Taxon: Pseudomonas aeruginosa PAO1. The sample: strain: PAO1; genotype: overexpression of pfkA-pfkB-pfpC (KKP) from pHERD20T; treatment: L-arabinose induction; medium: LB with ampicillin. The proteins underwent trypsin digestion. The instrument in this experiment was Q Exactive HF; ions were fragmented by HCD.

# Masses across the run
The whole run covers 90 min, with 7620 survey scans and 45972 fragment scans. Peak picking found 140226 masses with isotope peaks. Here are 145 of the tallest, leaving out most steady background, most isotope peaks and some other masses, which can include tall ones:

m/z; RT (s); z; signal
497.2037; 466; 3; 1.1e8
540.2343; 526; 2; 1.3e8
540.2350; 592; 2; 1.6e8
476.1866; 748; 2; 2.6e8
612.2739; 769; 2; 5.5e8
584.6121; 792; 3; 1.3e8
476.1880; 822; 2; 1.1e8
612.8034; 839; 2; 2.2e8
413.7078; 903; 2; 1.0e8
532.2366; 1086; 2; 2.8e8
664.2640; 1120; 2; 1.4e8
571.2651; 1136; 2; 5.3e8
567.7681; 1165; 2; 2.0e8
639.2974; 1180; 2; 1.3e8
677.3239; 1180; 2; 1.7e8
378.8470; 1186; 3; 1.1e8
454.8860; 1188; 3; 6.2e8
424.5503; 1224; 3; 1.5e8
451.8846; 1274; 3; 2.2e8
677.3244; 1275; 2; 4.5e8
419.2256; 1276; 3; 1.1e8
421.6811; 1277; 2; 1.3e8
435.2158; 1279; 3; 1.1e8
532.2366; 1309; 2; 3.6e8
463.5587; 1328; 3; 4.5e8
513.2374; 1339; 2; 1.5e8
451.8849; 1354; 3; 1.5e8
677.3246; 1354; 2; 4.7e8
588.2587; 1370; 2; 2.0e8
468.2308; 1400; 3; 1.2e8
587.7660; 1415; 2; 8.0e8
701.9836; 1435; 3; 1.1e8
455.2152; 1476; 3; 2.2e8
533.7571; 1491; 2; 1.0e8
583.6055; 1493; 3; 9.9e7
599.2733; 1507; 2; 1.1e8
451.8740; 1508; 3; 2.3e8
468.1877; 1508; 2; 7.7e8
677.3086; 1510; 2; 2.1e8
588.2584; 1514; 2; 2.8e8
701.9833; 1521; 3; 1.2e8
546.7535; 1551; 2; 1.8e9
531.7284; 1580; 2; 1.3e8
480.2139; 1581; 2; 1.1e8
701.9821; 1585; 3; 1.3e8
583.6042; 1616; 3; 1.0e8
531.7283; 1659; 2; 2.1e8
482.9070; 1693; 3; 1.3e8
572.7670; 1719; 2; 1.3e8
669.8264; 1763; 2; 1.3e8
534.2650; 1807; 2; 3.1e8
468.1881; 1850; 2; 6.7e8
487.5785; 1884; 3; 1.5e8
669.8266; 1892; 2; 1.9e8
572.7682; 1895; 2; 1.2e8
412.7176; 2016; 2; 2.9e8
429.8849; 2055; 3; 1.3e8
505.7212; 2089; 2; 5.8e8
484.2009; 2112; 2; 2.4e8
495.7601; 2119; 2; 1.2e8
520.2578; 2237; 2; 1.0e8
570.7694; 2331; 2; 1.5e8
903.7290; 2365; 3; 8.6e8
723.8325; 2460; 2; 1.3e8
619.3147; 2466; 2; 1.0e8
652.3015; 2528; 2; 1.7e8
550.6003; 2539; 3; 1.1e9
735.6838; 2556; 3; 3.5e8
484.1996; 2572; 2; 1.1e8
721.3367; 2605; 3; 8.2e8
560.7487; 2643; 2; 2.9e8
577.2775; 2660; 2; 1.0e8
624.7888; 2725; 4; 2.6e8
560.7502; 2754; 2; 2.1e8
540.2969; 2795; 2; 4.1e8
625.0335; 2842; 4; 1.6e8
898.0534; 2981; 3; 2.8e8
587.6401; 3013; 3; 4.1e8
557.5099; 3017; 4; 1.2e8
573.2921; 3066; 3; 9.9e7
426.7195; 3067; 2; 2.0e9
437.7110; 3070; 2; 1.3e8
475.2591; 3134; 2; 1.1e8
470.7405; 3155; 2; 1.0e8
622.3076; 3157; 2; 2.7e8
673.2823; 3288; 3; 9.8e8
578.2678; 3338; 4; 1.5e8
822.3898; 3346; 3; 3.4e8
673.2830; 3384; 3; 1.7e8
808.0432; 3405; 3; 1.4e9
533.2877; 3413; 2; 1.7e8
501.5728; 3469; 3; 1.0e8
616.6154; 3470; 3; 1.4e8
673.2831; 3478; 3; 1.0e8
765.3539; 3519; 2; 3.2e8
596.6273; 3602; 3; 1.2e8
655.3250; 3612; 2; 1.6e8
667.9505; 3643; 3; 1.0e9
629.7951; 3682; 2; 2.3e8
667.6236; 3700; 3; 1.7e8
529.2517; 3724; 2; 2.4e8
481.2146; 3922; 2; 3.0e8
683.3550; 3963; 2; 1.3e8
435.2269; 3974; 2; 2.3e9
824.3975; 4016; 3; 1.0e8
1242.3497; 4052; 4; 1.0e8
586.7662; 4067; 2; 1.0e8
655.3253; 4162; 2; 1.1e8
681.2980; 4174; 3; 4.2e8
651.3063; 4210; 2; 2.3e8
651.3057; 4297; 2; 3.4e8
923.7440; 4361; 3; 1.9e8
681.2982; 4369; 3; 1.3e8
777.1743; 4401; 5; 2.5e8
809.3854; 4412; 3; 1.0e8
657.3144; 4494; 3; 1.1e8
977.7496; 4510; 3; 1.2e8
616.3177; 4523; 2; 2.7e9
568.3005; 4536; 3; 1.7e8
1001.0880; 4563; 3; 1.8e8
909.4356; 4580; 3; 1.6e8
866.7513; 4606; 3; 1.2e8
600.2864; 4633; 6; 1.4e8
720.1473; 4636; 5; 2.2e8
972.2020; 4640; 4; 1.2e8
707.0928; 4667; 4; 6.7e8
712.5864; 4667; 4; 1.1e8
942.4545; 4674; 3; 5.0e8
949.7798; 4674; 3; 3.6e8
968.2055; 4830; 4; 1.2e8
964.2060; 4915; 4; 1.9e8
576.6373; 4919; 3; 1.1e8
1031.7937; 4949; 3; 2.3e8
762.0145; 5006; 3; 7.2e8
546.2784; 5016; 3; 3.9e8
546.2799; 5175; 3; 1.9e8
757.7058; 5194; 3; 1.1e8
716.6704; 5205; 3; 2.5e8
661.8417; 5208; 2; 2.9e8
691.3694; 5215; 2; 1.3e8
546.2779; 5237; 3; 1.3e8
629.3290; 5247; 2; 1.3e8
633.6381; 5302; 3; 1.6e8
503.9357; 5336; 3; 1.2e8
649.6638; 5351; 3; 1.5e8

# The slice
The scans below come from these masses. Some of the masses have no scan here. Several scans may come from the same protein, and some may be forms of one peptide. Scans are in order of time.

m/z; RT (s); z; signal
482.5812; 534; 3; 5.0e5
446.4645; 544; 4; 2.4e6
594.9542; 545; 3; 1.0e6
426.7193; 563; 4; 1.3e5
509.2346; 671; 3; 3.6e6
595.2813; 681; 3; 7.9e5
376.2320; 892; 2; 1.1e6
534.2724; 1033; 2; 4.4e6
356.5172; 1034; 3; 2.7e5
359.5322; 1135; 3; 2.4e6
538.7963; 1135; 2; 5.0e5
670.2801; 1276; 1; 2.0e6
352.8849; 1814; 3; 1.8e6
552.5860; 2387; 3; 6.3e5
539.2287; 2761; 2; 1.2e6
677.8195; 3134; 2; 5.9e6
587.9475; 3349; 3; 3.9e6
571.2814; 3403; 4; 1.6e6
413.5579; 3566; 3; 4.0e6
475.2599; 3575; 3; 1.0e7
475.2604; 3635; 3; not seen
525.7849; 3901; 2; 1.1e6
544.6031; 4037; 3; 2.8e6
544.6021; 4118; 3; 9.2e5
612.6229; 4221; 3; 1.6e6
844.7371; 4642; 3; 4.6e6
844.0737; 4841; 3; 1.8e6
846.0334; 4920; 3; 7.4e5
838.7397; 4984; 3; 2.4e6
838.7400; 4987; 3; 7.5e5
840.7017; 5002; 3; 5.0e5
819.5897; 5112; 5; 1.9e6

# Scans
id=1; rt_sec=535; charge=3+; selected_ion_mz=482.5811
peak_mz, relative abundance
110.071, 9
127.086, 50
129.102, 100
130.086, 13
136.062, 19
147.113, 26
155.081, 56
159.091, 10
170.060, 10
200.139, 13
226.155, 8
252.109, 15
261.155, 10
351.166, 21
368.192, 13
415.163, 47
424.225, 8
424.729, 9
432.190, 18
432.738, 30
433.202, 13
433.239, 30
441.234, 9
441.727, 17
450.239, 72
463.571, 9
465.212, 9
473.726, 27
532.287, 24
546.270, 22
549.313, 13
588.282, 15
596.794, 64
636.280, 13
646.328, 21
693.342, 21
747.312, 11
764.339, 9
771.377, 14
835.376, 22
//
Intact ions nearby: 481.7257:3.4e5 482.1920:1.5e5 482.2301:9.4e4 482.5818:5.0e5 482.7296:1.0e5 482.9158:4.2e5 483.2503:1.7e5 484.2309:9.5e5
Peak identities: 147.11: y1 | 261.16: y2 | 693.34: y6 | 546.27: y10 2+ | 596.79: y11 2+ | 646.33: y12 2+ | 463.57: y13 3+ | 155.08: b2 | 129.10: y1-H2O | 130.09: y1-NH3 | 588.28: y11-NH3 2+ | 127.09: a2 | 226.16: a3 | 110.07: immonium H
Best candidate: GPVTGNNISHAHNK - high
Protein: Large ribosomal subunit protein bL28 (rpmB, Q9HTN8)

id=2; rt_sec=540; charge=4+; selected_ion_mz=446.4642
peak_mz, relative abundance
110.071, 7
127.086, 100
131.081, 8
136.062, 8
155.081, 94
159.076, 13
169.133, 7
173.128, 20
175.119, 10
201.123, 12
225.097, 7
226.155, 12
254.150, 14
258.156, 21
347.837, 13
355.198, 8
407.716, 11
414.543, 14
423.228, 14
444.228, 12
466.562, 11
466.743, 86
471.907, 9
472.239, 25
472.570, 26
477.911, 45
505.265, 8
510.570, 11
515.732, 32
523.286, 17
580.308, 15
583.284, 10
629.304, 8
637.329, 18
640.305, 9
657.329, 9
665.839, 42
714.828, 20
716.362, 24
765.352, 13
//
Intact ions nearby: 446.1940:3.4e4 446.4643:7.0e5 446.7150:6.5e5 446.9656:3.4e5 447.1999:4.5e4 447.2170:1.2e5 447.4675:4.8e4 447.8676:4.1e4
Compared with scan 1, this peptide measures about 337.11 Da heavier. Recurring here: that scan's b2. Moved by the same mass, divided by the ion's charge: scan 1's y10 2+ to 714.83 (y12 2+ here), y11 2+ to 765.35 (y13 2+ here).
Peak identities: 175.12: y1 | 515.73: y8 2+ | 714.83: y12 2+ | 765.35: y13 2+ | 510.57: y13 3+ | 155.08: b2 | 254.15: b3 | 355.20: b4 | 640.31: b7 | 258.16: y2-H3PO4 | 423.23: y7-H3PO4 2+ | 466.74: y8-H3PO4 2+ | 523.29: y9-H3PO4 2+ | 580.31: y10-H3PO4 2+ | 637.33: y11-H3PO4 2+ | 665.84: y12-H3PO4 2+ | 716.36: y13-H3PO4 2+ | 127.09: a2 | 226.16: a3 | 131.08: TG-CO internal | 159.08: TG internal | 173.13: VT-CO internal | 201.12: VT internal | 225.10: SH internal | 583.28: PVTGNN internal | 110.07: immonium H
Best candidate: GPVTGNNISHAHNKT[Phospho]R - very high
Protein: Large ribosomal subunit protein bL28 (rpmB, Q9HTN8)

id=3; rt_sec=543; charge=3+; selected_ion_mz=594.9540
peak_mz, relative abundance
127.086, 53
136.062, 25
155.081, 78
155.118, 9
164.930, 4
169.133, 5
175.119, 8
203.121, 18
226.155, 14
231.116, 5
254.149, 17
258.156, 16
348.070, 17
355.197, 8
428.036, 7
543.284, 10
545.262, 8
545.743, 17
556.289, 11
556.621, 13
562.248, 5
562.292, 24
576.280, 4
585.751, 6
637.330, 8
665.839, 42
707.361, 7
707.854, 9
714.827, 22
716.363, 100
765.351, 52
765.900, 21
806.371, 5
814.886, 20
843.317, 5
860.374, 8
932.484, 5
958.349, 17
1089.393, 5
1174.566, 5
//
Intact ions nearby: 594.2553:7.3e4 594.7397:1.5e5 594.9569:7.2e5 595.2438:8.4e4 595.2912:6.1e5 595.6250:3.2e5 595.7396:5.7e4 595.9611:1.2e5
The same neutral mass as scan 2, at another charge and at about the same time. Shared peaks include that scan's b2, b3, b4, y1, y12 2+ and y13 2+.
Peak identities: 175.12: y1 | 806.37: y6 | 714.83: y12 2+ | 765.35: y13 2+ | 814.89: y14 2+ | 155.08: b2 | 254.15: b3 | 355.20: b4 | 258.16: y2-H3PO4 | 932.48: y8-H3PO4 | 637.33: y11-H3PO4 2+ | 665.84: y12-H3PO4 2+ | 716.36: y13-H3PO4 2+ | 765.90: y14-H3PO4 2+ | 127.09: a2 | 226.16: a3 | 562.29: prec-H3PO4 3+
Best candidate: GPVTGNNISHAHNKT[Phospho]R - high
Protein: Large ribosomal subunit protein bL28 (rpmB, Q9HTN8)

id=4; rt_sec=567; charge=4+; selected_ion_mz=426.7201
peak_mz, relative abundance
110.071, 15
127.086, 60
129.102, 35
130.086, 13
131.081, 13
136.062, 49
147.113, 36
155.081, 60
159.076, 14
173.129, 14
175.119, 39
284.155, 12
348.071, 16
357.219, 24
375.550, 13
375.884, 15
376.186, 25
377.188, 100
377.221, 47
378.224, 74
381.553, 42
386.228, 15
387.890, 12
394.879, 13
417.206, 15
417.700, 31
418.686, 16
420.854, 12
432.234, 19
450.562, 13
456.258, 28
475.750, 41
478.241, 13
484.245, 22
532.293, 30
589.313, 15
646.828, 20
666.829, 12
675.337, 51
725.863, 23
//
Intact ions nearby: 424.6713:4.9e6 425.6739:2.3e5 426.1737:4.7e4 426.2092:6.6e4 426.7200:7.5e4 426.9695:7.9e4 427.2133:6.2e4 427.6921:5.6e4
Against scan 2, the neutral mass is about 78.98 Da lighter. The peaks in common include scan 2's b2 and y1. Shifted by that mass, divided by the ion's charge: scan 2's y12 2+ to 675.34, y13 2+ to 725.86, y13 3+ to 484.25.
Peak identities: 175.12: y1 | 432.23: y7 2+ | 475.75: y8 2+ | 532.29: y9 2+ | 589.31: y10 2+ | 646.83: y11 2+ | 675.34: y12 2+ | 450.56: y12 3+ | 725.86: y13 2+ | 484.25: y13 3+ | 155.08: b2 | 666.83: y12-NH3 2+ | 127.09: a2 | 110.07: immonium H
Best candidate: GPVTGN[Deamidated]NISHAHNKTR - high / GPVTGNN[Deamidated]ISHAHNKTR - very low
The fragments leave the site open.
Protein: Large ribosomal subunit protein bL28 (rpmB, Q9HTN8)

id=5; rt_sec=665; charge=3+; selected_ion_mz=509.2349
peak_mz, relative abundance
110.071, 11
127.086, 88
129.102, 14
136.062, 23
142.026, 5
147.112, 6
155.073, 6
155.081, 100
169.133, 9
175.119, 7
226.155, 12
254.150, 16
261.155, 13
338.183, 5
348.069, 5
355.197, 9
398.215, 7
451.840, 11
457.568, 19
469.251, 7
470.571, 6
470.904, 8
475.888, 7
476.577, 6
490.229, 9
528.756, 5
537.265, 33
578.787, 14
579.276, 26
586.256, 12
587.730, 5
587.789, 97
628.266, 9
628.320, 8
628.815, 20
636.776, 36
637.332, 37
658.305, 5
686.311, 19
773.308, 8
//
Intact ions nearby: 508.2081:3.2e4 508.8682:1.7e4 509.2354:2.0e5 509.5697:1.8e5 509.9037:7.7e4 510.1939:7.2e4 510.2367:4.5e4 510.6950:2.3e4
Relative to scan 1, this peptide measures about 79.96 Da heavier. The peaks in common include scan 1's b2, y1 and y2. Moved by the same mass, divided by the ion's charge: that scan's y6 to 773.31, y10 2+ to 586.26, y11 2+ to 636.78, y12 2+ to 686.31, y13 3+ to 490.23.
Peak identities: 147.11: y1 | 261.16: y2 | 398.22: y3 | 469.25: y4 | 773.31: y6 | 586.26: y10 2+ | 636.78: y11 2+ | 686.31: y12 2+ | 490.23: y13 3+ | 155.08: b2 | 254.15: b3 | 355.20: b4 | 129.10: y1-H2O | 537.27: y10-H3PO4 2+ | 587.79: y11-H3PO4 2+ | 628.27: y11-NH3 2+ | 127.09: a2 | 226.16: a3 | 476.58: prec-H3PO4 3+ | 110.07: immonium H
Best candidate: GPVTGNNIS[Phospho]HAHNK - very high
Protein: Large ribosomal subunit protein bL28 (rpmB, Q9HTN8)

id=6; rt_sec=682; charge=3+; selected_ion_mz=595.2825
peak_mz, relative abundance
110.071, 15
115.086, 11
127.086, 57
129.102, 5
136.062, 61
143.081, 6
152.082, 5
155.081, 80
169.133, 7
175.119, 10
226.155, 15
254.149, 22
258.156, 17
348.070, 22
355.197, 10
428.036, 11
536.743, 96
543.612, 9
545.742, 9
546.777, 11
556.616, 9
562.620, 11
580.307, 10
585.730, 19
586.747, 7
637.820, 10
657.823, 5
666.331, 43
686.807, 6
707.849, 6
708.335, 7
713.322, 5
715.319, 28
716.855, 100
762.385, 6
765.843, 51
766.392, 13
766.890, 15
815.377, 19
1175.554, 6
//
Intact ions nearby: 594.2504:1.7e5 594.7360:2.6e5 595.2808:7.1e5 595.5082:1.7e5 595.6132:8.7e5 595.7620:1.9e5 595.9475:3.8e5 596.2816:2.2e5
Against scan 3, the neutral mass is about 0.99 Da heavier. Recurring here: scan 3's b2, b3, b4 and y1. Moved by the same mass, divided by the ion's charge: that scan's y12 2+ to 715.32, y13 2+ to 765.84, y14 2+ to 815.38.
Peak identities: 175.12: y1 | 686.81: y11 2+ | 715.32: y12 2+ | 765.84: y13 2+ | 815.38: y14 2+ | 155.08: b2 | 254.15: b3 | 355.20: b4 | 258.16: y2-H3PO4 | 580.31: y10-H3PO4 2+ | 637.82: y11-H3PO4 2+ | 666.33: y12-H3PO4 2+ | 716.86: y13-H3PO4 2+ | 766.39: y14-H3PO4 2+ | 127.09: a2 | 226.16: a3 | 562.62: prec-H3PO4 3+ | 110.07: immonium H | 766.89: y14-H3PO4 2+ isotope
Best candidate: GPVTGN[Deamidated]NISHAHNKT[Phospho]R - moderate / GPVTGNNISHAHN[Deamidated]KT[Phospho]R - very low / GPVTGNN[Deamidated]ISHAHNKT[Phospho]R - very low
Protein: Large ribosomal subunit protein bL28 (rpmB, Q9HTN8), if the peptide is right

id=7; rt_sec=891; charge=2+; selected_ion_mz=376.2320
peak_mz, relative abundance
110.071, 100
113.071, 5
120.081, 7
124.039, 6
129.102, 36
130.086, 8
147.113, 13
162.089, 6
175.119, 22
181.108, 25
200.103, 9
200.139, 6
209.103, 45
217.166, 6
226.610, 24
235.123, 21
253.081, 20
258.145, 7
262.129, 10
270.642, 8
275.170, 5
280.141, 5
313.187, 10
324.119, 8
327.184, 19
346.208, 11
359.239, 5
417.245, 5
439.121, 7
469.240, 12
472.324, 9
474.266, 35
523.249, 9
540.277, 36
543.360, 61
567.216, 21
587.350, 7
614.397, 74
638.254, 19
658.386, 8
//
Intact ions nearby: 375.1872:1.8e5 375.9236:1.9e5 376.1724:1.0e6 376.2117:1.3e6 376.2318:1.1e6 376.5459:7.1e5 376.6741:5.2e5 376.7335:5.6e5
Peak identities: 175.12: y1 | 359.24: y3 | 472.32: y4 | 543.36: y5 | 614.40: y6 | 209.10: b2 | 280.14: b3 | 262.13: b3-H2O | 181.11: a2 | 110.07: immonium H
Best candidate: HAAIIAR - high
Protein: Phosphoenolpyruvate synthase (ppsA, Q02KR1)

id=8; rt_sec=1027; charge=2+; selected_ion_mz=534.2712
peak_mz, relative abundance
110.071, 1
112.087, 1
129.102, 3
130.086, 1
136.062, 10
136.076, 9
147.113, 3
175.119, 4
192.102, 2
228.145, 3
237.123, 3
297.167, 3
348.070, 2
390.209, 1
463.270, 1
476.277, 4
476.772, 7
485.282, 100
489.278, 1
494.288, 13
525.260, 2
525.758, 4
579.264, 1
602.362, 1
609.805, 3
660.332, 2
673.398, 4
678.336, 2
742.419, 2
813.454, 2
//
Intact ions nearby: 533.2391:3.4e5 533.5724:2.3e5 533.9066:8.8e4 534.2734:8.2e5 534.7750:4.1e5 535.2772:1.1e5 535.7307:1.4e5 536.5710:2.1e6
Peak identities: 175.12: y1 | 390.21: y3 | 489.28: y4 | 602.36: y5 | 673.40: y6 | 228.15: b2 | 579.26: b5 | 678.34: b6 | 742.42: y7-H3PO4 | 813.45: y8-H3PO4 | 297.17: b3-H3PO4 | 485.28: prec-H3PO4 2+ | 525.26: prec-H2O 2+ | 525.76: prec-NH3 2+ | 112.09: immonium R-NH3
Best candidate: RAS[Phospho]AIVTNR - very high
Protein: Phosphoenolpyruvate synthase (ppsA, Q02KR1)

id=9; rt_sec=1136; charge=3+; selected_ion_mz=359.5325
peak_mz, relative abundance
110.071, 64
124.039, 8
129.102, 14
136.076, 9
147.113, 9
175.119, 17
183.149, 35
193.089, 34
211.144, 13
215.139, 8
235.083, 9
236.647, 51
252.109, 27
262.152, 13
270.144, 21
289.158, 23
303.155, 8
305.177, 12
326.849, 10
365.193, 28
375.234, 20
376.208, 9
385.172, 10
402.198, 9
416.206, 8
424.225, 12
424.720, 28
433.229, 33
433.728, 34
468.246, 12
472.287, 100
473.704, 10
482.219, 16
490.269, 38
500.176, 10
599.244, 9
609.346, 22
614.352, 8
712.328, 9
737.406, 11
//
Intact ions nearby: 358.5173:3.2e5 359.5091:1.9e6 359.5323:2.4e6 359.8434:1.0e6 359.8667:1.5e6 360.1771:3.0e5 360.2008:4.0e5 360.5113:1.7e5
Peak identities: 175.12: y1 | 262.15: y2 | 375.23: y3 | 472.29: y4 | 236.65: y4 2+ | 609.35: y5 | 305.18: y5 2+ | 737.41: y6 | 433.73: y7 2+ | 490.27: y8 2+ | 211.14: b2 | 468.25: b4 | 303.16: b5 2+ | 424.72: y7-H2O 2+ | 183.15: a2 | 110.07: immonium H
Best candidate: PLEQHPLSR - very high
Protein: DUF465 domain-containing protein (PA4611, Q9HVH9)

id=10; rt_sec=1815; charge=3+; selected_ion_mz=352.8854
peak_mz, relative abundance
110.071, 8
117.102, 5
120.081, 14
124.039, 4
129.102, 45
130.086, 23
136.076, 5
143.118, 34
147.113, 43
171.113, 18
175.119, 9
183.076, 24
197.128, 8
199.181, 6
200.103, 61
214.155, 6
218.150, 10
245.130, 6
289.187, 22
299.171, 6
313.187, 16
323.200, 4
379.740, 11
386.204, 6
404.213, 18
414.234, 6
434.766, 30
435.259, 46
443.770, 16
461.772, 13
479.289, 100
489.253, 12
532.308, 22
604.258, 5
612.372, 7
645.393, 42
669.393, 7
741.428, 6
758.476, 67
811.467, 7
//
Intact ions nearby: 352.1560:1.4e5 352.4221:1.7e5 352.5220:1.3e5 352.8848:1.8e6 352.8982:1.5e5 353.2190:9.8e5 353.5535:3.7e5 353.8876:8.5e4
Peak identities: 147.11: y1 | 218.15: y2 | 289.19: y3 | 404.21: y4 | 532.31: y5 | 645.39: y6 | 323.20: y6 2+ | 758.48: y7 | 379.74: y7 2+ | 443.77: y8 2+ | 479.29: y9 2+ | 171.11: b2 | 299.17: b3 | 129.10: y1-H2O | 130.09: y1-NH3 | 386.20: y4-H2O | 434.77: y8-H2O 2+ | 435.26: y8-NH3 2+ | 143.12: a2 | 200.10: AQ internal | 313.19: AQL internal
Best candidate: VAQLLKDAAK - very high
Protein: Small ribosomal subunit protein bS16 (rpsP, Q9HXP9)

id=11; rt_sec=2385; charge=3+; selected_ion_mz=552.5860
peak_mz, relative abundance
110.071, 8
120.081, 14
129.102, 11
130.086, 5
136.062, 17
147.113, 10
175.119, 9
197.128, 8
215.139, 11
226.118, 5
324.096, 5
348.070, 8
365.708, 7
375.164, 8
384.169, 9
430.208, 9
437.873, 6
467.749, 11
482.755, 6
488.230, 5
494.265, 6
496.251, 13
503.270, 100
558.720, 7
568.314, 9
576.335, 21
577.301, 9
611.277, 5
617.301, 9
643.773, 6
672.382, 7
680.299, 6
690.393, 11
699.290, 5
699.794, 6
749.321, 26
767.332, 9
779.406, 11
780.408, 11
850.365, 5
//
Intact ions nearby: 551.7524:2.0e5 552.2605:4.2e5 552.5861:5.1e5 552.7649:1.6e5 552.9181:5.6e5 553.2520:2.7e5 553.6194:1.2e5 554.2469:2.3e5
Peak identities: 175.12: y1 | 496.25: y4 | 611.28: y5 | 690.39: b7 | 680.30: y6-H3PO4 | 767.33: y7-H3PO4 | 384.17: y7-H3PO4 2+ | 672.38: b7-H2O | 110.07: immonium H
Best candidate: LPHGATLTSS[Phospho]DGYTR - moderate / LPHGATLTS[Phospho]SDGYTR - very low
The fragments leave the site open.
Protein: Calcineurin-like phosphoesterase domain-containing protein (PA3087, Q9HZC1)

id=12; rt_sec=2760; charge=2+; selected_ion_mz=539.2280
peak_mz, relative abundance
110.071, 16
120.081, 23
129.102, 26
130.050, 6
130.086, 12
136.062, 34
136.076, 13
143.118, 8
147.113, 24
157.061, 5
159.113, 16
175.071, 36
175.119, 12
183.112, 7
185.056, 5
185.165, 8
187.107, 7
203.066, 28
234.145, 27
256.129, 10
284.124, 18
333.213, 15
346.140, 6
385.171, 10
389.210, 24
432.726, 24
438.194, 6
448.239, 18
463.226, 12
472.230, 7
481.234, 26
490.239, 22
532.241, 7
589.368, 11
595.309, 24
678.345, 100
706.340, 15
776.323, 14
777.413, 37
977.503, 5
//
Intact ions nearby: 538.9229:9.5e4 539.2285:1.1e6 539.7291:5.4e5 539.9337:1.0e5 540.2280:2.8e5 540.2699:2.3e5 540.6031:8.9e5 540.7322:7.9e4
Peak identities: 147.11: y1 | 234.15: y2 | 333.21: y3 | 448.24: y4 | 595.31: y5 | 776.32: y6 | 438.19: y7 2+ | 203.07: b2 | 129.10: y1-H2O | 130.09: y1-NH3 | 678.35: y6-H3PO4 | 777.41: y7-H3PO4 | 389.21: y7-H3PO4 2+ | 432.73: y8-H3PO4 2+ | 185.06: b2-H2O | 284.12: b3-H2O | 385.17: b4-H3PO4 | 532.24: b5-H3PO4 | 175.07: a2 | 490.24: prec-H3PO4 2+ | 159.11: SV-CO internal | 187.11: SV internal | 120.08: immonium F
Best candidate: DSVT[Phospho]FDVSK - very high
Protein: Azurin (azu, P00282) (or a close relative)

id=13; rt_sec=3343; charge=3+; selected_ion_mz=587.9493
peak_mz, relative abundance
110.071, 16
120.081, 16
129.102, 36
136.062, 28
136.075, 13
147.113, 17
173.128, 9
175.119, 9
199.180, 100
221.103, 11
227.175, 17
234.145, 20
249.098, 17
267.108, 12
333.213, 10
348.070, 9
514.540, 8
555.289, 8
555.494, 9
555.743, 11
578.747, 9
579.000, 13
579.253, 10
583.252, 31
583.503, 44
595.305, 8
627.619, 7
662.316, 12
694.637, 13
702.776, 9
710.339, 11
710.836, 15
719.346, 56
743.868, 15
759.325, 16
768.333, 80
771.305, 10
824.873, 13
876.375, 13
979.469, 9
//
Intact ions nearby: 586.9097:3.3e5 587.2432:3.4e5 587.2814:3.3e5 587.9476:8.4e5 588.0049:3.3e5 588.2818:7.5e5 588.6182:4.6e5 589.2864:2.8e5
Compared with scan 12, the neutral mass is about 684.38 Da heavier. Shared peaks include scan 12's y1, y2, y3 and y5.
Peak identities: 147.11: y1 | 234.15: y2 | 333.21: y3 | 595.31: y5 | 768.33: y14 2+ | 824.87: y15 2+ | 227.18: b2 | 129.10: y1-H2O | 979.47: y9-H3PO4 | 719.35: y14-H3PO4 2+ | 759.33: y14-H2O 2+ | 199.18: a2 | 555.29: prec-H3PO4 3+ | 120.08: immonium F
Best candidate: LIGSGEKDS[Phospho]VTFDVSK - low / LIGSGEKDSVT[Phospho]FDVSK - very low
The fragments leave the site open.
Protein: Azurin (azu, P00282) (or a close relative)

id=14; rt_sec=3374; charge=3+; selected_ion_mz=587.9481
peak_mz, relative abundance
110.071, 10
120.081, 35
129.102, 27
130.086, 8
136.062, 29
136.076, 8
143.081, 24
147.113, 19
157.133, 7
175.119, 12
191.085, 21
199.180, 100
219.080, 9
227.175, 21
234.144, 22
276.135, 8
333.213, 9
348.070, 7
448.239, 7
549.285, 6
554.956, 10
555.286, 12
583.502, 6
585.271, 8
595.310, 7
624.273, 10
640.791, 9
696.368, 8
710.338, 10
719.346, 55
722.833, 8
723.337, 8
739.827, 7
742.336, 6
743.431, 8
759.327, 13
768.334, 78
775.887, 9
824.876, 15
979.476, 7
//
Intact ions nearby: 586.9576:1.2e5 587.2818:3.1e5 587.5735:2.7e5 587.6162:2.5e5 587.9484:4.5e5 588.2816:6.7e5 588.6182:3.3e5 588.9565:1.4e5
Against scan 12, the neutral mass is about 684.38 Da heavier. Shared peaks include scan 12's y1, y2, y3, y4 and y5.
Peak identities: 147.11: y1 | 234.14: y2 | 333.21: y3 | 448.24: y4 | 595.31: y5 | 739.83: y13 2+ | 768.33: y14 2+ | 824.88: y15 2+ | 227.18: b2 | 129.10: y1-H2O | 130.09: y1-NH3 | 979.48: y9-H3PO4 | 719.35: y14-H3PO4 2+ | 759.33: y14-H2O 2+ | 775.89: y15-H3PO4 2+ | 199.18: a2 | 555.29: prec-H3PO4 3+ | 120.08: immonium F
Best candidate: LIGSGEKDS[Phospho]VTFDVSK - high / LIGSGEKDSVT[Phospho]FDVSK - very low / LIGS[Phospho]GEKDSVTFDVSK - very low
The fragments leave the site open.
Protein: Azurin (azu, P00282) (or a close relative)

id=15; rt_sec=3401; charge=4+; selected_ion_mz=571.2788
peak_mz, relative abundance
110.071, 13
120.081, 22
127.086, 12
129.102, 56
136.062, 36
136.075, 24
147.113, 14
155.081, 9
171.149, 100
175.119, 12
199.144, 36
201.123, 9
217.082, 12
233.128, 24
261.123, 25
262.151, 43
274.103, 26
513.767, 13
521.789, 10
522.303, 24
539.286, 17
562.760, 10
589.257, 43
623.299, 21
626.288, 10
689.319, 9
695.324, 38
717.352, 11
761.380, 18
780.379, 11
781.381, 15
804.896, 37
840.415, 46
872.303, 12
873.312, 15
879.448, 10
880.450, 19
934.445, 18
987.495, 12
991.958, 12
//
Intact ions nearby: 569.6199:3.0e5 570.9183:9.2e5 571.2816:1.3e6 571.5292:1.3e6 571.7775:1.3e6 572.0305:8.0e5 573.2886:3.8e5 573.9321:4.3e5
Peak identities: 175.12: y1 | 262.15: y2 | 589.26: y5 | 717.35: y6 | 761.38: y13 2+ | 804.90: y14 2+ | 840.42: y15 2+ | 934.45: y17 2+ | 623.30: y17 3+ | 991.96: y18 2+ | 695.32: y19 3+ | 199.14: b2 | 171.15: a2 | 201.12: VT internal | 217.08: TD internal | 274.10: TDG internal | 136.08: immonium Y
Best candidate: VVTDGMASGLDKDYLKPDDSR - very high
Protein: Azurin (azu, P00282) (or a close relative)

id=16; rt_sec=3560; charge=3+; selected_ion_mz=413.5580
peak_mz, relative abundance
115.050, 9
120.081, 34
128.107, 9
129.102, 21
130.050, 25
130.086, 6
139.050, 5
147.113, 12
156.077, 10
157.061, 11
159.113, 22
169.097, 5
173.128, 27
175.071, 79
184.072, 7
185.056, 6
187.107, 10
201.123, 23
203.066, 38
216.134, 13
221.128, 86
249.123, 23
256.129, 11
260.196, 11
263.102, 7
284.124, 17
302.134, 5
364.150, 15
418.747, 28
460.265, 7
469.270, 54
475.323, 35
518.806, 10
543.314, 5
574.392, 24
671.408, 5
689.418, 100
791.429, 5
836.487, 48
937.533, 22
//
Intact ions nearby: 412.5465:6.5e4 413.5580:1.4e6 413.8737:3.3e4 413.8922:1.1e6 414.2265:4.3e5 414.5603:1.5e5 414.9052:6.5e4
Against scan 12, this peptide measures about 161.21 Da heavier. Recurring here: that scan's b2 and y1. Moved by the same mass, divided by the ion's charge: scan 12's y6 to 937.53 (y8 here), y7 2+ to 518.81 (y9 2+ here).
Peak identities: 147.11: y1 | 260.20: y2 | 475.32: y4 | 574.39: y5 | 689.42: y6 | 836.49: y7 | 418.75: y7 2+ | 937.53: y8 | 469.27: y8 2+ | 518.81: y9 2+ | 203.07: b2 | 302.13: b3 | 129.10: y1-H2O | 130.09: y1-NH3 | 671.41: y6-H2O | 460.27: y8-H2O 2+ | 185.06: b2-H2O | 284.12: b3-H2O | 175.07: a2 | 159.11: SV-CO internal | 169.10: SV-H2O internal | 173.13: VT-CO internal | 187.11: SV internal | 201.12: VT internal | 216.13: SK internal | 221.13: TF-CO internal | 249.12: TF internal | 263.10: FD internal | 364.15: TFD internal | 120.08: immonium F
Best candidate: DSVTFDVSKLK - very high
Protein: Azurin (azu, P00282) (or a close relative)

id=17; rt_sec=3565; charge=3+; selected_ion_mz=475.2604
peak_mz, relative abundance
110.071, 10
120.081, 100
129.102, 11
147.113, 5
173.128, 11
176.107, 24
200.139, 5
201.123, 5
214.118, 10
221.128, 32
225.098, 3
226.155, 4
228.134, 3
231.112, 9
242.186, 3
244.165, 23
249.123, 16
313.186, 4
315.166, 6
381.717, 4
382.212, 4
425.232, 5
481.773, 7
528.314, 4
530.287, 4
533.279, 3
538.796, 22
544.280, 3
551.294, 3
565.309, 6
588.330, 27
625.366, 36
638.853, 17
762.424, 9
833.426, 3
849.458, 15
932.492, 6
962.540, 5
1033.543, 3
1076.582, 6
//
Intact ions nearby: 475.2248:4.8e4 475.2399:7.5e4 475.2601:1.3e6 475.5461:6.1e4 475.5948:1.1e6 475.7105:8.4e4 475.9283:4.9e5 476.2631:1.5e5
Peak identities: 147.11: y1 | 244.17: y2 | 528.31: y5 | 625.37: y6 | 313.19: y6 2+ | 762.42: y7 | 381.72: y7 2+ | 849.46: y8 | 425.23: y8 2+ | 962.54: y9 | 481.77: y9 2+ | 1076.58: y10 | 538.80: y10 2+ | 588.33: y11 2+ | 638.85: y12 2+ | 249.12: b2 | 129.10: y1-H2O | 226.16: y2-H2O | 530.29: y10-NH3 2+ | 231.11: b2-H2O | 221.13: a2 | 173.13: TV-CO internal | 200.14: NL-CO internal | 201.12: TV internal | 214.12: VN internal | 225.10: SH internal | 228.13: NL internal | 315.17: TVN internal | 110.07: immonium H | 120.08: immonium F
Best candidate: FTVNLSHPGNLPK - very high
Protein: Azurin (azu, P00282) (or a close relative)

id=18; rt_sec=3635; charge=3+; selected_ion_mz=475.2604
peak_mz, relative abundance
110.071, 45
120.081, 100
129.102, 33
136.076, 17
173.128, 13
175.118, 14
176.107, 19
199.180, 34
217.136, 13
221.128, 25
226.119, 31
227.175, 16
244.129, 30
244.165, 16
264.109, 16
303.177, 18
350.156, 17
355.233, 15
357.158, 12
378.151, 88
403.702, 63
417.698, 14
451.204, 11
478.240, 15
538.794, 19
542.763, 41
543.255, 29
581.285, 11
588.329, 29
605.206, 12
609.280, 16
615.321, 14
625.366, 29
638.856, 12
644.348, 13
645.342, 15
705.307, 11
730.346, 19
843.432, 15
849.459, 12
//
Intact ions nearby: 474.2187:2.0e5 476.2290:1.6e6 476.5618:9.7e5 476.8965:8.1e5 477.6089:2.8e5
The same precursor as scan 17. Shared peaks include scan 17's y2, y6, y8, y10 2+, y11 2+ and y12 2+.
Peak identities: 244.17: y2 | 625.37: y6 | 849.46: y8 | 538.79: y10 2+ | 588.33: y11 2+ | 638.86: y12 2+ | 129.10: y1-H2O | 221.13: a2 | 110.07: immonium H | 120.08: immonium F
Best candidate: FTVNLSHPGNLPK - very high
Protein: Azurin (azu, P00282) (or a close relative)

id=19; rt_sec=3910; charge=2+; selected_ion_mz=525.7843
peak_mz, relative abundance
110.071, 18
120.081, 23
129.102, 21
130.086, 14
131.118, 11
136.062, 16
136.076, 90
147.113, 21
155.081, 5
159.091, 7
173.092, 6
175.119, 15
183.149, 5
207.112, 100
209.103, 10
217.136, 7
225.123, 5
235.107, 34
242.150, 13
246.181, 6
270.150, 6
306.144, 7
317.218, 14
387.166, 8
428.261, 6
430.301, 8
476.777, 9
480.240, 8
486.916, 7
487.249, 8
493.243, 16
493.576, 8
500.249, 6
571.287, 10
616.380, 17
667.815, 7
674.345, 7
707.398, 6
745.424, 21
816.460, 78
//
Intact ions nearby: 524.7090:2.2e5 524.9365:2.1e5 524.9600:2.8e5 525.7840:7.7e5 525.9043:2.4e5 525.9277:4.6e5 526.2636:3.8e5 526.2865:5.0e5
Peak identities: 147.11: y1 | 246.18: y2 | 317.22: y3 | 430.30: y4 | 616.38: y5 | 745.42: y6 | 816.46: y7 | 235.11: b2 | 306.14: b3 | 129.10: y1-H2O | 130.09: y1-NH3 | 207.11: a2 | 387.17: AEW internal | 500.25: AEWI internal | 136.08: immonium Y | 159.09: immonium W
Best candidate: AYAEWIAVK - very high
Protein: Hemolysin (PA0122, Q9I710)

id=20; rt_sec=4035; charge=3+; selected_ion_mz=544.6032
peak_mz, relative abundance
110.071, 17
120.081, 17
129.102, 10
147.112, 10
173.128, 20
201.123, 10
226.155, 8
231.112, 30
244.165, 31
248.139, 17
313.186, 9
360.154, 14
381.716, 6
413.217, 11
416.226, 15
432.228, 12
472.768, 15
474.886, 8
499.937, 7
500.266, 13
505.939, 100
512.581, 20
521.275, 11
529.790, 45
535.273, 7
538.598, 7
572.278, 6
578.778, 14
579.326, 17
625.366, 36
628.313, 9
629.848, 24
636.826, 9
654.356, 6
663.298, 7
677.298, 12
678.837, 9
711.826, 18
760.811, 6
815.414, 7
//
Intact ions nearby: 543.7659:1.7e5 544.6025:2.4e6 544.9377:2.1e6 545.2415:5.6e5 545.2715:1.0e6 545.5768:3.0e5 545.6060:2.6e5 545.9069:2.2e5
Compared with scan 17, the neutral mass is about 208.03 Da heavier. Recurring here: scan 17's y1, y2, y6, y6 2+ and y7 2+.
Peak identities: 147.11: y1 | 244.17: y2 | 625.37: y6 | 313.19: y6 2+ | 381.72: y7 2+ | 578.78: y10 2+ | 628.31: y11 2+ | 678.84: y12 2+ | 129.10: y1-H2O | 226.16: y2-H2O | 416.23: y8-H3PO4 2+ | 472.77: y9-H3PO4 2+ | 529.79: y10-H3PO4 2+ | 579.33: y11-H3PO4 2+ | 629.85: y12-H3PO4 2+ | 360.15: b3-NH3 | 572.28: b5-H2O | 248.14: a2 | 538.60: prec-H2O 3+ | 173.13: TV-CO internal | 201.12: TV internal | 110.07: immonium H | 120.08: immonium F
Best candidate: QFTVNLS[Phospho]HPGNLPK - very high
Protein: Azurin (azu, P00282) (or a close relative)

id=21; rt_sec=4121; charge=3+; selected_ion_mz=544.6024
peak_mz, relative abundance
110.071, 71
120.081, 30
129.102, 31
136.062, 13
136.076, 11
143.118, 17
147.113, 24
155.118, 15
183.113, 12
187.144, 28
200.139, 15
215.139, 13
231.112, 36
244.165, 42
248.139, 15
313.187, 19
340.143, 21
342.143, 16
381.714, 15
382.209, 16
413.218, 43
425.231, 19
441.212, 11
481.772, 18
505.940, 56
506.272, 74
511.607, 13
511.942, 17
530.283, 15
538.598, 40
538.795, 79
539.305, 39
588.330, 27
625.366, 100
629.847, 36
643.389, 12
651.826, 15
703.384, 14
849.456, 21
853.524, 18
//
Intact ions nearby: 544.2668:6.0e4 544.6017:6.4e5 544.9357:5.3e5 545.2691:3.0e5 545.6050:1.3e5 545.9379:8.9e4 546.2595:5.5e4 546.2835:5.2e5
Same precursor as scan 20. A modification may sit on another residue here, which would move the fragments between the two sites. Shared peaks include scan 20's y1, y2, y6, y6 2+ and y7 2+.
Peak identities: 147.11: y1 | 244.17: y2 | 625.37: y6 | 313.19: y6 2+ | 381.71: y7 2+ | 849.46: y8 | 425.23: y8 2+ | 481.77: y9 2+ | 538.80: y10 2+ | 588.33: y11 2+ | 129.10: y1-H2O | 530.28: y10-NH3 2+ | 629.85: y12-H3PO4 2+ | 703.38: y13-H3PO4 2+ | 248.14: a2 | 511.94: prec-H3PO4 3+ | 538.60: prec-H2O 3+ | 382.21: PGNL internal | 110.07: immonium H | 120.08: immonium F
Best candidate: QFT[Phospho]VNLSHPGNLPK - very high
Protein: Azurin (azu, P00282) (or a close relative)

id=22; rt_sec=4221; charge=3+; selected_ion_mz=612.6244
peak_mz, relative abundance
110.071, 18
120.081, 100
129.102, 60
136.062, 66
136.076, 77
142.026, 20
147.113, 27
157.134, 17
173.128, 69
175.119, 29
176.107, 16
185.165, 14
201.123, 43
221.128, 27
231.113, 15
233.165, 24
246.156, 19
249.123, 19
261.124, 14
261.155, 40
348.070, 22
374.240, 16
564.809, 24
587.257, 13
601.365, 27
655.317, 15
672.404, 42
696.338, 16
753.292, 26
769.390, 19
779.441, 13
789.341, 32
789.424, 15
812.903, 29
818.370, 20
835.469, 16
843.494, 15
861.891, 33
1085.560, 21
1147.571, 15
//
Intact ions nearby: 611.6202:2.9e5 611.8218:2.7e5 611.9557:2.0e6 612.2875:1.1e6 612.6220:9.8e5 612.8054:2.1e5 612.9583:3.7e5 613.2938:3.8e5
Peak identities: 147.11: y1 | 261.16: y3 | 374.24: y4 | 601.37: y6 | 672.40: y7 | 835.47: y8 | 818.37: y14 2+ | 861.89: y15 2+ | 201.12: b2 | 129.10: y1-H2O | 1147.57: y11-H3PO4 | 769.39: y14-H3PO4 2+ | 812.90: y15-H3PO4 2+ | 173.13: a2 | 120.08: immonium F | 136.08: immonium Y
Best candidate: LSDFKS[Phospho]NEYANLIGGK - very high
Protein: Phosphoenolpyruvate synthase (ppsA, Q02KR1)

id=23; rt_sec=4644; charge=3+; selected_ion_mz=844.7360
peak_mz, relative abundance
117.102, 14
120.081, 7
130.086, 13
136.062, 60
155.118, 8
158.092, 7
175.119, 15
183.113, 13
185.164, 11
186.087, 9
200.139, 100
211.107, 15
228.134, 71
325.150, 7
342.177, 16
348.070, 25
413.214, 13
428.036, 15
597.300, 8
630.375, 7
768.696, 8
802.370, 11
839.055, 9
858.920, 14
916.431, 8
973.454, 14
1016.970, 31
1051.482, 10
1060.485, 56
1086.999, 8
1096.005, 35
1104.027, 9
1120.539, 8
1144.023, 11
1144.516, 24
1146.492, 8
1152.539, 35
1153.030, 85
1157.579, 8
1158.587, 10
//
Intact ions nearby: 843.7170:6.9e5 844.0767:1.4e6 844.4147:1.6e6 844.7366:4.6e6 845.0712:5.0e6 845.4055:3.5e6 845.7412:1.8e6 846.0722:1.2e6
Peak identities: 175.12: y1 | 630.38: y5 | 1157.58: y9 | 228.13: b2 | 158.09: y1-NH3 | 211.11: b2-NH3 | 200.14: a2 | 1158.59: y9 isotope
Best candidate: VQPGDVLVSDM[Oxidation]TDPDWEPVMKR picked at isotope +2 - low / VQP[Oxidation]GDVLVSDMTDPDWEPVMKR picked at isotope +2 - very low
The fragments leave the site open.
Protein: Phosphoenolpyruvate synthase (ppsA, Q02KR1), if the peptide is right

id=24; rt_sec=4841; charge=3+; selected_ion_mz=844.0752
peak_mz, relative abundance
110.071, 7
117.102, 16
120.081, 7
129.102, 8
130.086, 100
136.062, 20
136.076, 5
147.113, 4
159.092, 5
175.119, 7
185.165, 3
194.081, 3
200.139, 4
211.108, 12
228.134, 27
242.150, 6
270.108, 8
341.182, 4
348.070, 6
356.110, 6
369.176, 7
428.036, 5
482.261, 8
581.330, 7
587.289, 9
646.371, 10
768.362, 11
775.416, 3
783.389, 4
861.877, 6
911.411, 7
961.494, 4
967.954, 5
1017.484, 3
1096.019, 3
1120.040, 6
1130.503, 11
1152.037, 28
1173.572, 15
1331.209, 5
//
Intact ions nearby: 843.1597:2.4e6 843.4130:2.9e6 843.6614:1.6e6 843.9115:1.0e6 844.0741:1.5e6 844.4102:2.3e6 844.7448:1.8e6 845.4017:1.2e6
Peak identities: 175.12: y1 | 646.37: y5 | 775.42: y6 | 961.49: y7 | 1173.57: y9 | 587.29: y9 2+ | 861.88: y14 2+ | 911.41: y15 2+ | 967.95: y16 2+ | 1017.48: y17 2+ | 1152.04: y20 2+ | 768.36: y20 3+ | 228.13: b2 | 1120.04: y20-CH4SO 2+ | 211.11: b2-NH3 | 200.14: a2 | 270.11: PGD internal | 369.18: PGDV internal | 482.26: PGDVL internal | 581.33: PGDVLV internal | 159.09: immonium W
Best candidate: VQPGDVLVSDMTDPDWEPVM[Oxidation]KR - high
Protein: Phosphoenolpyruvate synthase (ppsA, Q02KR1)

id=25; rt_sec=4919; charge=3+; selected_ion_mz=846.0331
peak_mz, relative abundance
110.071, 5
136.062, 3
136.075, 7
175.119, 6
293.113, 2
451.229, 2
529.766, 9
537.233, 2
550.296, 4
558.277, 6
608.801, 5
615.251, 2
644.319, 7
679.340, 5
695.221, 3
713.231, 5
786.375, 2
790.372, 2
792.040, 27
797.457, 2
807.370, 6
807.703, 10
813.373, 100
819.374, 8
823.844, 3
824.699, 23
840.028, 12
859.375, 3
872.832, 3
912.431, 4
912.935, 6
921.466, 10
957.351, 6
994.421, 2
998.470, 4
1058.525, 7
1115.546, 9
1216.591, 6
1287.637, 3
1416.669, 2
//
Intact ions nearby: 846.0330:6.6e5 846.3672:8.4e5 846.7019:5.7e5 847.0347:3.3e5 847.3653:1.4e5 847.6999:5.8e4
Peak identities: 175.12: y1 | 451.23: y3 | 550.30: y4 | 679.34: y5 | 921.47: y7 | 1058.53: y8 | 529.77: y8 2+ | 1115.55: y9 | 558.28: y9 2+ | 1216.59: y10 | 608.80: y10 2+ | 1287.64: y11 | 644.32: y11 2+ | 1416.67: y12 | 790.37: y13 2+ | 912.43: y15 2+ | 713.23: b5 | 957.35: b7 | 872.83: b14 2+ | 994.42: y16-NH3 2+ | 615.25: b5-H3PO4 | 695.22: b5-H2O | 859.38: b7-H3PO4 | 823.84: b14-H3PO4 2+ | 813.37: prec-H3PO4 3+ | 824.70: prec-CH4SO 3+ | 840.03: prec-H2O 3+ | 293.11: YE internal | 537.23: PFYE internal | 110.07: immonium H | 136.08: immonium Y | 912.94: y15 2+ isotope
Best candidate: [Acetyl]-M[Oxidation]RDAT[Phospho]PFYEATGHEIEVFER - very high
Protein: Denitrification regulatory protein NirQ (nirQ, Q51481)

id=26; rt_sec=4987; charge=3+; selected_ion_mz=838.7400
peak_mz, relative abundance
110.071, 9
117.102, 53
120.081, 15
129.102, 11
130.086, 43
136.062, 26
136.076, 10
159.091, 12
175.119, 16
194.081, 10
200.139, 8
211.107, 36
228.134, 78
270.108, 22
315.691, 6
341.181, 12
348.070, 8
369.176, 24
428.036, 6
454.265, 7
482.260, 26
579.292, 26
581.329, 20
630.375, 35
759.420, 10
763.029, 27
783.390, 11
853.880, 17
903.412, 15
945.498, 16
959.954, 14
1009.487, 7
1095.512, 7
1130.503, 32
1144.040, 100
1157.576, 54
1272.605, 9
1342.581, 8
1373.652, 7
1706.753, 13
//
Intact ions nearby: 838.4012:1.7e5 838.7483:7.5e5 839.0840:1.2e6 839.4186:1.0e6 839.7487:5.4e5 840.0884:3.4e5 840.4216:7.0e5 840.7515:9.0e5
Compared with scan 24, the neutral mass is about 16.01 Da lighter. Shared peaks include that scan's b2 and y1. Moved by the same mass, divided by the ion's charge: that scan's y5 to 630.38, y6 to 759.42, y7 to 945.50, y9 to 1157.58, y9 2+ to 579.29.
Peak identities: 175.12: y1 | 630.38: y5 | 315.69: y5 2+ | 759.42: y6 | 945.50: y7 | 1157.58: y9 | 579.29: y9 2+ | 1272.61: y10 | 1373.65: y11 | 1706.75: y14 | 853.88: y14 2+ | 903.41: y15 2+ | 959.95: y16 2+ | 1009.49: y17 2+ | 1095.51: y19 2+ | 1144.04: y20 2+ | 763.03: y20 3+ | 228.13: b2 | 211.11: b2-NH3 | 200.14: a2 | 270.11: PGD internal | 369.18: PGDV internal | 482.26: PGDVL internal | 581.33: PGDVLV internal | 159.09: immonium W
Best candidate: VQPGDVLVSDMTDPDWEPVMKR - very high
Protein: Phosphoenolpyruvate synthase (ppsA, Q02KR1)

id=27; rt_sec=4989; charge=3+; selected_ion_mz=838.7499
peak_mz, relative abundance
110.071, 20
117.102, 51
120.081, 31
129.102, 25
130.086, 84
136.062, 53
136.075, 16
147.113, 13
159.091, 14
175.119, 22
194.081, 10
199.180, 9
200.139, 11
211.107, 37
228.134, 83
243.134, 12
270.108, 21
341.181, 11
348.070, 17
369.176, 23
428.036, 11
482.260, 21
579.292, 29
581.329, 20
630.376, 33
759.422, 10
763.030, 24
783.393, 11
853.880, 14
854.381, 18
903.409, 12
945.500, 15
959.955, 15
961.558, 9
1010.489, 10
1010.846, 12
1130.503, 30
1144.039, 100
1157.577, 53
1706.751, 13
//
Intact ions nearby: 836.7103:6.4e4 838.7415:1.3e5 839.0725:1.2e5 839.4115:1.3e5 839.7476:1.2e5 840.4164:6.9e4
The same precursor as scan 26 and at about the same time. Recurring here: scan 26's y9, y9 2+, y14, y14 2+, y15 2+, y16 2+, y20 2+ and y20 3+.
Peak identities: 175.12: y1 | 630.38: y5 | 759.42: y6 | 945.50: y7 | 1157.58: y9 | 579.29: y9 2+ | 1706.75: y14 | 853.88: y14 2+ | 903.41: y15 2+ | 959.96: y16 2+ | 1144.04: y20 2+ | 763.03: y20 3+ | 228.13: b2 | 211.11: b2-NH3 | 200.14: a2 | 270.11: PGD internal | 369.18: PGDV internal | 482.26: PGDVL internal | 581.33: PGDVLV internal | 159.09: immonium W | 854.38: y14 2+ isotope
Best candidate: VQPGDVLVSDMTDPDWEPVMKR - high
Protein: Phosphoenolpyruvate synthase (ppsA, Q02KR1)

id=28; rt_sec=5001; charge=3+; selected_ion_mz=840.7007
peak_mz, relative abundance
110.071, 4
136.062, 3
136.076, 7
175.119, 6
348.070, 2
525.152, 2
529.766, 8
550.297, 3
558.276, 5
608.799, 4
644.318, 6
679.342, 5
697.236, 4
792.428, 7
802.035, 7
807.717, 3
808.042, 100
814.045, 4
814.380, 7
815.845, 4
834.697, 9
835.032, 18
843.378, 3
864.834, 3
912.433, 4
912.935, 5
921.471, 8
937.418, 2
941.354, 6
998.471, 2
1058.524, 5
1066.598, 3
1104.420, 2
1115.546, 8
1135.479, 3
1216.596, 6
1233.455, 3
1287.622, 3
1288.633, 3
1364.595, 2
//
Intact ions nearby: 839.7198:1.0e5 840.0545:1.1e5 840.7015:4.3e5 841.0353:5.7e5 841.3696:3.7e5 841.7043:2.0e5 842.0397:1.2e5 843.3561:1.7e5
Relative to scan 25, this peptide measures about 16.00 Da lighter. The peaks in common include that scan's y8 2+, y9, y9 2+, y10, y10 2+, y11, y11 2+ and y15 2+. Moved by the same mass, divided by the ion's charge: that scan's b5 to 697.24, b7 to 941.35, b14 2+ to 864.83.
Peak identities: 175.12: y1 | 550.30: y4 | 679.34: y5 | 792.43: y6 | 921.47: y7 | 1058.52: y8 | 529.77: y8 2+ | 1115.55: y9 | 558.28: y9 2+ | 1216.60: y10 | 608.80: y10 2+ | 1287.62: y11 | 644.32: y11 2+ | 912.43: y15 2+ | 697.24: b5 | 941.35: b7 | 1104.42: b8 | 1233.46: b9 | 864.83: b14 2+ | 843.38: b7-H3PO4 | 1135.48: b9-H3PO4 | 1364.60: b12-H3PO4 | 815.85: b14-H3PO4 2+ | 808.04: prec-H3PO4 3+ | 834.70: prec-H2O 3+ | 835.03: prec-NH3 3+ | 110.07: immonium H | 136.08: immonium Y | 912.94: y15 2+ isotope | 1288.63: y11 isotope
Best candidate: [Acetyl]-MRDAT[Phospho]PFYEATGHEIEVFER - very high
Protein: Denitrification regulatory protein NirQ (nirQ, Q51481)

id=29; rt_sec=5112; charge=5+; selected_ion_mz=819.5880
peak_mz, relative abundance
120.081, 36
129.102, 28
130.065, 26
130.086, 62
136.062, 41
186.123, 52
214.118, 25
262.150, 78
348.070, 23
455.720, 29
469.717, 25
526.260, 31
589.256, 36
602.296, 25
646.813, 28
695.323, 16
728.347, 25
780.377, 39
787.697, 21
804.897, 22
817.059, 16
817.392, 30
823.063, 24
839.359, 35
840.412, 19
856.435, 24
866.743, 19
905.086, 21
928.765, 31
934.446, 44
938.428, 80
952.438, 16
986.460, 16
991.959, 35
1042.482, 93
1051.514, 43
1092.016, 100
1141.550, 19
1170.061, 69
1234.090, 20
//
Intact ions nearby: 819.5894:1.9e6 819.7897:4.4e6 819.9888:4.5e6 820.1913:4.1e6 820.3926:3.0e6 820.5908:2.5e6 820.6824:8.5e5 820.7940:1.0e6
Compared with scan 15, this peptide measures about 1811.82 Da heavier. The peaks in common include that scan's y2, y5, y14 2+, y15 2+, y17 2+, y18 2+ and y19 3+.
Peak identities: 262.15: y2 | 589.26: y5 | 804.90: y14 2+ | 840.41: y15 2+ | 934.45: y17 2+ | 991.96: y18 2+ | 1042.48: y19 2+ | 695.32: y19 3+ | 1092.02: y20 2+ | 728.35: y20 3+ | 1141.55: y21 2+ | 1170.06: y22 2+ | 780.38: y22 3+ | 1234.09: y23 2+ | 823.06: y23 3+ | 866.74: y24 3+ | 905.09: y25 3+ | 928.77: y26 3+ | 952.44: y27 3+ | 214.12: b2 | 839.36: b7 | 938.43: b8 | 469.72: b8 2+ | 1051.51: b9 | 526.26: b9 2+ | 646.81: b12-H2O 2+ | 186.12: a2
Best candidate: NVMGHNWVLSTAADMQGVVTDGMASGLDKDYLKPDDSR - very high
Protein: Azurin (azu, P00282) (or a close relative)

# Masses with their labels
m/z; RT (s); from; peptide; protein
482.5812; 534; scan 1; GPVTGNNISHAHNK; rpmB
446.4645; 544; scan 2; GPVTGNNISHAHNKT[Phospho]R; rpmB
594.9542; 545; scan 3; GPVTGNNISHAHNKT[Phospho]R; rpmB
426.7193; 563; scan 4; GPVTGN[Deamidated]NISHAHNKTR (site uncertain); rpmB
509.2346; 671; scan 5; GPVTGNNIS[Phospho]HAHNK; rpmB
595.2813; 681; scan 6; GPVTGN[Deamidated]NISHAHNKT[Phospho]R (uncertain); rpmB, if the peptide is right
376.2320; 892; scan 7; HAAIIAR; ppsA
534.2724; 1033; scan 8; RAS[Phospho]AIVTNR; ppsA
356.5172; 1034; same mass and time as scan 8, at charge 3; RAS[Phospho]AIVTNR; ppsA
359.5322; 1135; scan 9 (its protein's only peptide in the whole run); PLEQHPLSR; DUF465 domain-containing protein (Q9HVH9) (rests on one peptide)
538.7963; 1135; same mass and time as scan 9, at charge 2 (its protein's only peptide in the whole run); PLEQHPLSR; DUF465 domain-containing protein (Q9HVH9) (rests on one peptide)
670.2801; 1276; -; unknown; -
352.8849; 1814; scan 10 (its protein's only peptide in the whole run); VAQLLKDAAK; rpsP (rests on one peptide)
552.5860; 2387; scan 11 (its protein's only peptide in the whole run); LPHGATLTSS[Phospho]DGYTR (site uncertain); Calcineurin-like phosphoesterase domain-containing protein (Q9HZC1) (rests on one peptide)
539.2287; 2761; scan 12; DSVT[Phospho]FDVSK; azu (or a close relative)
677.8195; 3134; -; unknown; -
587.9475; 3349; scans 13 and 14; LIGSGEKDS[Phospho]VTFDVSK (site uncertain); azu (or a close relative)
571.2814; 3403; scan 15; VVTDGMASGLDKDYLKPDDSR; azu (or a close relative)
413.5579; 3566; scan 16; DSVTFDVSKLK; azu (or a close relative)
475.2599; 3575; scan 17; FTVNLSHPGNLPK; azu (or a close relative)
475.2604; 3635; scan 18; FTVNLSHPGNLPK; azu (or a close relative)
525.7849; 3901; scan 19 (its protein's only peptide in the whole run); AYAEWIAVK; Hemolysin (Q9I710) (rests on one peptide)
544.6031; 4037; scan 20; QFTVNLS[Phospho]HPGNLPK; azu (or a close relative)
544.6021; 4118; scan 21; QFT[Phospho]VNLSHPGNLPK; azu (or a close relative)
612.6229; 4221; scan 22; LSDFKS[Phospho]NEYANLIGGK; ppsA
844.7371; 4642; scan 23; VQPGDVLVSDM[Oxidation]TDPDWEPVMKR picked at isotope +2 (uncertain); ppsA, if the peptide is right
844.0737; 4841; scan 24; VQPGDVLVSDMTDPDWEPVM[Oxidation]KR; ppsA
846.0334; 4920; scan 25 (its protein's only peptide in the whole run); [Acetyl]-M[Oxidation]RDAT[Phospho]PFYEATGHEIEVFER; nirQ (rests on one peptide)
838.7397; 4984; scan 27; VQPGDVLVSDMTDPDWEPVMKR; ppsA
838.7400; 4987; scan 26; VQPGDVLVSDMTDPDWEPVMKR; ppsA
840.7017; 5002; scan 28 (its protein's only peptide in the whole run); [Acetyl]-MRDAT[Phospho]PFYEATGHEIEVFER; nirQ (rests on one peptide)
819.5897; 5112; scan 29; NVMGHNWVLSTAADMQGVVTDGMASGLDKDYLKPDDSR; azu (or a close relative)

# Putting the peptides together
- Scans 1, 2, 3, 4 and 5: 2 peptides of Large ribosomal subunit protein bL28 (rpmB, Q9HTN8). These scans cover residues 11-26 of its 78 residues. Scan 6 may belong here too.
- Scans 7, 8, 22, 24, 26 and 27: 4 peptides of Phosphoenolpyruvate synthase (ppsA, Q02KR1). These scans cover residues 383-412, 418-424 and 576-591 of its 791 residues. Scan 23 may belong here too.
- Scans 12, 13, 14, 15, 16, 17, 18, 20, 21 and 29: 7 peptides of Azurin (azu, P00282). These scans cover residues 48-99 and 106-123 of its 148 residues. Each could also come from a close relative.